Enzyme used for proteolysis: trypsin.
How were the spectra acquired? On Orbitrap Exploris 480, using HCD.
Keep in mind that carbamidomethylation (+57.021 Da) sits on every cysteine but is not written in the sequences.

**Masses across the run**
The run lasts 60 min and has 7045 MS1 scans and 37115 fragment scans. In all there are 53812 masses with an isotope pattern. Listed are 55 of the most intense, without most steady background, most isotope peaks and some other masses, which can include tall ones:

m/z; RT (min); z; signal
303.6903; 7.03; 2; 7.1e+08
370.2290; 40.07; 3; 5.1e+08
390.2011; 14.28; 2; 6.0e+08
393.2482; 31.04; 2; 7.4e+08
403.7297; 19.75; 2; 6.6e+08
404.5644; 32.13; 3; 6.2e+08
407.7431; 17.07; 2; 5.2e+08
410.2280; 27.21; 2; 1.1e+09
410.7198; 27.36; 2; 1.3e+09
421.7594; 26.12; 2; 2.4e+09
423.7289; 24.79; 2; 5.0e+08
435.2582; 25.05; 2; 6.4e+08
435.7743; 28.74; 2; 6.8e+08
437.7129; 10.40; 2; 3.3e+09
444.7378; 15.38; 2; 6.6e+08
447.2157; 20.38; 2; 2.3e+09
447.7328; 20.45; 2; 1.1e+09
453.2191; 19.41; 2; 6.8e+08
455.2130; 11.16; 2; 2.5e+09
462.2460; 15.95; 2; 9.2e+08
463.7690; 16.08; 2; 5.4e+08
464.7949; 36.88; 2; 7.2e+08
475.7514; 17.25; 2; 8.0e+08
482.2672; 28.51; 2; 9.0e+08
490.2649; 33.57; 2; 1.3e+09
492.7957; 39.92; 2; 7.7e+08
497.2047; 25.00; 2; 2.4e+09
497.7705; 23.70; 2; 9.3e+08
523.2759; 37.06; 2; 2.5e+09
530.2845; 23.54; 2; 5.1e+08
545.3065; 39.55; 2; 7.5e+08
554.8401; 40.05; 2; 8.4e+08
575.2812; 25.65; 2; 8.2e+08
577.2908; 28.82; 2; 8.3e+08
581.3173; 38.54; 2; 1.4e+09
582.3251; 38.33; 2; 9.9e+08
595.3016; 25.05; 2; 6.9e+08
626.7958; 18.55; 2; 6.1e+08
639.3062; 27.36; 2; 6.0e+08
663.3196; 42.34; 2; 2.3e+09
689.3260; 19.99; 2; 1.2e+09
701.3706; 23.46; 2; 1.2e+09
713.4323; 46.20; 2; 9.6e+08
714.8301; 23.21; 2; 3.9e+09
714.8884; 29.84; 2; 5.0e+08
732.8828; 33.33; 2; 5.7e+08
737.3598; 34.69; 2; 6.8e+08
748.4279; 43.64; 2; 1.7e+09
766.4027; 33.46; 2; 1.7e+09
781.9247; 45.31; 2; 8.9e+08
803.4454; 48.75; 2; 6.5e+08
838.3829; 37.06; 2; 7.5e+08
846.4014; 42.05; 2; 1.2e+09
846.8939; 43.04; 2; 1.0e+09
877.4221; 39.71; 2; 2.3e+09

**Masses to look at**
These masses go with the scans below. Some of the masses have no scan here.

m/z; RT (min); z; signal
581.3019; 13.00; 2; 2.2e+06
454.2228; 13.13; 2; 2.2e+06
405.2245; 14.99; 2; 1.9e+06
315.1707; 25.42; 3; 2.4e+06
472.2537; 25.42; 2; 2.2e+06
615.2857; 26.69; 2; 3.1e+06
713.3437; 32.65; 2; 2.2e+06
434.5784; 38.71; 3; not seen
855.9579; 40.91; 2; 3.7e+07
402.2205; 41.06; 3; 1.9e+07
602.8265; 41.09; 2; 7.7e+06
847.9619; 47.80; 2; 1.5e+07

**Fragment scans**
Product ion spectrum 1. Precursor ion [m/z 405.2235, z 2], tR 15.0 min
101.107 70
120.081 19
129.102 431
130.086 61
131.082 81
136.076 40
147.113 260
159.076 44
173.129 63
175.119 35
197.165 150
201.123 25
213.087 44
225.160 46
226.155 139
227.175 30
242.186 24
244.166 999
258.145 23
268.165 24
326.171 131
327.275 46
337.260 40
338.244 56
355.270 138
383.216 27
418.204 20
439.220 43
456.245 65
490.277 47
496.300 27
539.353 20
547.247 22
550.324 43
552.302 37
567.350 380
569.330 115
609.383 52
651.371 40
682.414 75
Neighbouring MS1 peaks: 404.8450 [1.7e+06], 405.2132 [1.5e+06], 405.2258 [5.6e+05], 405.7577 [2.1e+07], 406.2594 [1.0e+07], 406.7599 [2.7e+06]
Peptide: SAVIYEK [0.95]
Fragment ions:
101.107: immonium K
129.102: y1-H2O
130.086: y1-NH3
131.082: a2
136.076: immonium Y
147.113: y1
159.076: b2
258.145: b3
439.220: y3
552.302: y4
651.371: y5
Probably mixed in: KILPDPK (2+), giving b2 242.186, y2 244.166, b3 355.270, y4 456.245, b5 567.350, y5 569.330, y6 682.414

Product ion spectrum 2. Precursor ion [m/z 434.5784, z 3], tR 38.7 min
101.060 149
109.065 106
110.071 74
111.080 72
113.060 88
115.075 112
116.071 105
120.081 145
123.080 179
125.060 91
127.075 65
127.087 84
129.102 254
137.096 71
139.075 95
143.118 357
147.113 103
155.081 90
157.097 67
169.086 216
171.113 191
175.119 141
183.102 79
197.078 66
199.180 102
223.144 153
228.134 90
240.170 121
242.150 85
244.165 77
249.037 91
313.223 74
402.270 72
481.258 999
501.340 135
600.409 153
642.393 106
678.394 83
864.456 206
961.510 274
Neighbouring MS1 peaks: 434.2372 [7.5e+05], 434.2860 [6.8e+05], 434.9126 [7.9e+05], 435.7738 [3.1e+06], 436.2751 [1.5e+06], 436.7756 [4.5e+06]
Peptide: VAGIPGEFDKLR [0.99]
Fragment ions:
120.081: immonium F
127.087: int. PG-CO
143.118: a2
155.081: int. PG
171.113: b2
175.119: y1
228.134: b3
242.150: int. AGI
481.258: y8 2+
678.394: y5
864.456: y7
961.510: y8

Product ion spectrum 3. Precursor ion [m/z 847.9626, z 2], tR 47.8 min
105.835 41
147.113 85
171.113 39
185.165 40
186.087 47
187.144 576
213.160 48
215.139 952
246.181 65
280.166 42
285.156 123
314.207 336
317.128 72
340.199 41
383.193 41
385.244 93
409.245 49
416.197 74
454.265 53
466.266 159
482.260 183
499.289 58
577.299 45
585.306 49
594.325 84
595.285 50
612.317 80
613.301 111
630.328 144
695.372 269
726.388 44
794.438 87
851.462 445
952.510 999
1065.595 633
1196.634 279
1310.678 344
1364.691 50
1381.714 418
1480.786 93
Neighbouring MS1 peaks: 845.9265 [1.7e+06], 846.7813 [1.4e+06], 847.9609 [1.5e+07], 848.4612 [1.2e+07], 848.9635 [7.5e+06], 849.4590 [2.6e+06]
Peptide: TLVANMITGVTQGYVK [0.99]
Fragment ions:
147.113: y1
171.113: int. VA
185.165: int. LV-CO
186.087: int. AN
187.144: a2
213.160: int. LV
215.139: b2
246.181: y2
285.156: int. VAN
314.207: b3
317.128: int. ANM
385.244: b4
409.245: y3
416.197: int. VANM
466.266: y4
482.260: b5-NH3
499.289: b5
577.299: y5-NH3
594.325: y5
612.317: b6-H2O
613.301: b6-NH3
630.328: b6
695.372: y6
726.388: b7-NH3
794.438: y7
851.462: y8
952.510: y9
1065.595: y10
1196.634: y11
1310.678: y12
1364.691: y13-NH3
1381.714: y13
1480.786: y14

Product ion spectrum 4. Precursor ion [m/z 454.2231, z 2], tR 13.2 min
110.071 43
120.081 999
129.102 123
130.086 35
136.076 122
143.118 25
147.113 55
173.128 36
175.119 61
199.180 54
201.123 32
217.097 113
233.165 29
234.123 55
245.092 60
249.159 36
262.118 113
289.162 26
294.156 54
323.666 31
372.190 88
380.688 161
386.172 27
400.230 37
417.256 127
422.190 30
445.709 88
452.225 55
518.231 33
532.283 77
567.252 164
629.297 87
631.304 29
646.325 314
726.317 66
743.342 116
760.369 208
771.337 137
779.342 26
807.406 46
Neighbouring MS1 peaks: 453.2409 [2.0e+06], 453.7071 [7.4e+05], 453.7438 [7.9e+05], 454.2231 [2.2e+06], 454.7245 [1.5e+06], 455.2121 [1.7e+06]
Peptide: FNNDNRK [0.99]
Fragment ions:
120.081: immonium F
129.102: y1-H2O
130.086: y1-NH3
147.113: y1
234.123: a2
245.092: b2-NH3
262.118: b2
323.666: y5 2+
380.688: y6 2+
400.230: y3-NH3
417.256: y3
445.709: parent-NH3 2+
532.283: y4
629.297: y5-NH3
646.325: y5
743.342: y6-NH3
760.369: y6

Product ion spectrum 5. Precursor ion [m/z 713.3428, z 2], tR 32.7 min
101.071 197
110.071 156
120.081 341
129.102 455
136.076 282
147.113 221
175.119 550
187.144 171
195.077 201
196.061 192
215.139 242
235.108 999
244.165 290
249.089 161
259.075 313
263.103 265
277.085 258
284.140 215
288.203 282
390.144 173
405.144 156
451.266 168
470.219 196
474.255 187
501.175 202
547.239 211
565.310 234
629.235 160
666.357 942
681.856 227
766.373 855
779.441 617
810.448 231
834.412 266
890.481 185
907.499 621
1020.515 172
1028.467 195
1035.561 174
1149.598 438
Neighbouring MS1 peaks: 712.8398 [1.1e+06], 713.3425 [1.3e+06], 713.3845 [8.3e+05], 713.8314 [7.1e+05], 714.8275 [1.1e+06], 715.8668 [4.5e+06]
Peptide: EM[Oxidation]NQQITNYIR [0.99]
Fragment ions:
101.071: immonium Q
136.076: immonium Y
175.119: y1
187.144: int. IT-CO
215.139: int. IT
249.089: a2
259.075: b2-H2O
277.085: b2
288.203: y2
390.144: int. M[Oxidation]NQ
451.266: y3
501.175: b4-H2O
565.310: y4
629.235: b5-H2O
666.357: y5
779.441: y6
890.481: y7-NH3
907.499: y7
1035.561: y8
1149.598: y9

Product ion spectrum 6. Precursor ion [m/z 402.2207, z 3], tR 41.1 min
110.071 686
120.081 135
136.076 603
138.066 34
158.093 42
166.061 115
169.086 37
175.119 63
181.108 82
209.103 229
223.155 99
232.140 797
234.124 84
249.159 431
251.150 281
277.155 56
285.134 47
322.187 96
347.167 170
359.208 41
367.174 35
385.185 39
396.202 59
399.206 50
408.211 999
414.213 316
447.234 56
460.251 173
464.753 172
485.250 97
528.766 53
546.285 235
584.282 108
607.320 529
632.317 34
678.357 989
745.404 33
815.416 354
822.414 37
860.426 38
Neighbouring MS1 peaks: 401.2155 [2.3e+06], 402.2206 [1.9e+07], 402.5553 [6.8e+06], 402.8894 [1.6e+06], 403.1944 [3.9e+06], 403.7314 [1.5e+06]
Peptide: IYLHAFLDGR [0.99]
Fragment ions:
110.071: immonium H
120.081: immonium F
136.076: immonium Y
158.093: y1-NH3
175.119: y1
181.108: int. HA-CO
209.103: int. HA
223.155: int. LH-CO
232.140: y2
249.159: a2
251.150: int. LH
277.155: b2
322.187: int. LHA
347.167: y3
399.206: y7-H2O 2+
408.211: y7 2+
414.213: int. YLH
460.251: y4
464.753: y8 2+
485.250: int. YLHA
546.285: y9 2+
607.320: y5
678.357: y6
745.404: b6
815.416: y7

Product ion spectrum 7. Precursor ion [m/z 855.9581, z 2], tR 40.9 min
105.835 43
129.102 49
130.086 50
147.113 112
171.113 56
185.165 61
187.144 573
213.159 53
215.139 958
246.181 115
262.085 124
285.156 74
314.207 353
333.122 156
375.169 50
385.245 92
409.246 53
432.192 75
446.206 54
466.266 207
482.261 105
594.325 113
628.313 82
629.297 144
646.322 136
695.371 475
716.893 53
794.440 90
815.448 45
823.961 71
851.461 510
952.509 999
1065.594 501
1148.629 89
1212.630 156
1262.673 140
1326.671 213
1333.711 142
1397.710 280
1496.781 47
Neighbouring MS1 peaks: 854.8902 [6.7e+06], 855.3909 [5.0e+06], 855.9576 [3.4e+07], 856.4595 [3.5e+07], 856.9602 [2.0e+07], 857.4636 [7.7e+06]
Compared with scan 3, this peptide measures about 15.99 Da heavier. Shared peaks include that scan's y3, y4, y5, y6, y7, y8, y9 and y10. Shifted by that mass: scan 3's b6 to 646.322, y11 to 1212.630, y12 to 1326.671, y13 to 1397.710, y14 to 1496.781.
Peptide: TLVANM[Oxidation]ITGVTQGYVK [0.99]
Fragment ions:
129.102: y1-H2O
130.086: y1-NH3
147.113: y1
171.113: int. VA
185.165: int. LV-CO
187.144: a2
213.159: int. LV
215.139: b2
246.181: y2
262.085: int. NM[Oxidation]
285.156: int. VAN
314.207: b3
333.122: int. ANM[Oxidation]
375.169: int. NM[Oxidation]I
385.245: b4
409.246: y3
432.192: int. VANM[Oxidation]
446.206: int. ANM[Oxidation]I
466.266: y4
482.261: b5-NH3
594.325: y5
628.313: b6-H2O
629.297: b6-NH3
646.322: b6
695.371: y6
794.440: y7
823.961: parent-CH4SO 2+
851.461: y8
952.509: y9
1065.594: y10
1148.629: y11-CH4SO
1212.630: y11
1262.673: y12-CH4SO
1326.671: y12
1333.711: y13-CH4SO
1397.710: y13
1496.781: y14

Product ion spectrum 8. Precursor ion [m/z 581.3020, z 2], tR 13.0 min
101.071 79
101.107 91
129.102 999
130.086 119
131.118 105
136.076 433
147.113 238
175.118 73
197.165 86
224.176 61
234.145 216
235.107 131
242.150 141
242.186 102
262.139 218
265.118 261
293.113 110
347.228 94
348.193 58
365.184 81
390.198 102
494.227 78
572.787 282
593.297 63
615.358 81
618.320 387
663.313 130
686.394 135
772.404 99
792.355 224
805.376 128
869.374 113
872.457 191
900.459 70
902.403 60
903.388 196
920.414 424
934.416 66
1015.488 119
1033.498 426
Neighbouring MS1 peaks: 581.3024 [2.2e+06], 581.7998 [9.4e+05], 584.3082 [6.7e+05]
Peptide: KIEEIETGDK [0.75]; else other [0.25]
Fragment ions:
101.107: a1
129.102: y1-H2O
130.086: y1-NH3
147.113: y1
224.176: b2-H2O
242.186: b2
262.139: y2
572.787: parent-NH3 2+
900.459: b8
902.403: y8-H2O
903.388: y8-NH3
920.414: y8
1015.488: b9
1033.498: y9

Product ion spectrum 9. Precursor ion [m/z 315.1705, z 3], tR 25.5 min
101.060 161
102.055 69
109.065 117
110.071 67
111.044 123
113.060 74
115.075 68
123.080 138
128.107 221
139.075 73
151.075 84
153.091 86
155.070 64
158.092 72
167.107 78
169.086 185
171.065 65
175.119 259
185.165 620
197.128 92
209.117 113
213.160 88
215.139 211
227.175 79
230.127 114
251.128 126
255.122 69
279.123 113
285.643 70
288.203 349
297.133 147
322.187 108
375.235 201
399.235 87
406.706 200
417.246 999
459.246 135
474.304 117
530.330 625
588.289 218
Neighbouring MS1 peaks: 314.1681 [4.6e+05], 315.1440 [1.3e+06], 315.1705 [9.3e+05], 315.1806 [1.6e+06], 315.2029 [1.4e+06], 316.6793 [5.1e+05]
Peptide: IEIEHFR [0.99]
Fragment ions:
102.055: immonium E
110.071: immonium H
158.092: y1-NH3
175.119: y1
215.139: a2
230.127: y3 2+
285.643: y4-H2O 2+
322.187: y2
406.706: y6-H2O 2+
459.246: y3
588.289: y4

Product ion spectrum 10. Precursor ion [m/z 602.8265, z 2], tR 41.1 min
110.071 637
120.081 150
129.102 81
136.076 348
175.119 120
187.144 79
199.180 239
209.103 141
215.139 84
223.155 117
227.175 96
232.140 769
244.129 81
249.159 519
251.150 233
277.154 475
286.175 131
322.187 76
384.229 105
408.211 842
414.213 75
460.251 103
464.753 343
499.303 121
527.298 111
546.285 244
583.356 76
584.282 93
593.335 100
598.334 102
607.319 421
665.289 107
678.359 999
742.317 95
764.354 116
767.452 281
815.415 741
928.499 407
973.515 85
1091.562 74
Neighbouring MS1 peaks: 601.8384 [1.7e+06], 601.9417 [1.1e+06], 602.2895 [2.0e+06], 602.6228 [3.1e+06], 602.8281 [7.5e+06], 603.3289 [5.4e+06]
Same neutral mass as scan 6, at another charge and at about the same time. The peaks in common include that scan's y2, y4, y5, y6, y7, y7 2+, y8 2+ and y9 2+.
Peptide: IYLHAFLDGR [0.99]
Fragment ions:
110.071: immonium H
120.081: immonium F
136.076: immonium Y
175.119: y1
209.103: int. HA
223.155: int. LH-CO
232.140: y2
249.159: a2
251.150: int. LH
277.154: b2
322.187: int. LHA
408.211: y7 2+
414.213: int. YLH
460.251: y4
464.753: y8 2+
499.303: a4
527.298: b4
546.285: y9 2+
598.334: b5
607.319: y5
678.359: y6
815.415: y7
928.499: y8
973.515: b8
1091.562: y9

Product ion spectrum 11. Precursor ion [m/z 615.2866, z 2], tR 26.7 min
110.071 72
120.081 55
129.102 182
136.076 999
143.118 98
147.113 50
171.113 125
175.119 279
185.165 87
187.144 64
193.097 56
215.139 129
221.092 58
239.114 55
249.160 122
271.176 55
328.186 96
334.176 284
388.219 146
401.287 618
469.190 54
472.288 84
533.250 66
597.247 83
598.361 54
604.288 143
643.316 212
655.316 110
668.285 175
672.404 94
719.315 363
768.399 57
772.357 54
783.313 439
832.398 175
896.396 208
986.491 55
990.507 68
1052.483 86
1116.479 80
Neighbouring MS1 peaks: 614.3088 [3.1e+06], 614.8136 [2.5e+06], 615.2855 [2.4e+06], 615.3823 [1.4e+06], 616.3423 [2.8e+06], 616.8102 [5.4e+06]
Peptide: LGYLDAQM[Oxidation]M[Oxidation]R [0.99]
Fragment ions:
136.076: immonium Y
143.118: a2
171.113: b2
175.119: y1
193.097: int. GY-CO
221.092: int. GY
334.176: b3
469.190: y3
533.250: y4-CH4SO
597.247: y4
604.288: y5-CH4SO
668.285: y5
719.315: y6-CH4SO
783.313: y6
832.398: y7-CH4SO
896.396: y7
1052.483: y9-CH4SO
1116.479: y9

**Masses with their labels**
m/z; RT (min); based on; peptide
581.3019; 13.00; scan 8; KIEEIETGDK (uncertain)
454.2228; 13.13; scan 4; FNNDNRK
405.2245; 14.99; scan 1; SAVIYEK
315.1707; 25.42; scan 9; IEIEHFR
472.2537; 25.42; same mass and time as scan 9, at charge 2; IEIEHFR
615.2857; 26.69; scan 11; LGYLDAQM[Oxidation]M[Oxidation]R
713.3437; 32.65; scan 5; EM[Oxidation]NQQITNYIR
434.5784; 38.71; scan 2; VAGIPGEFDKLR
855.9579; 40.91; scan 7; TLVANM[Oxidation]ITGVTQGYVK
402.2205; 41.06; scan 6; IYLHAFLDGR
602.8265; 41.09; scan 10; IYLHAFLDGR
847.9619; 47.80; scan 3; TLVANMITGVTQGYVK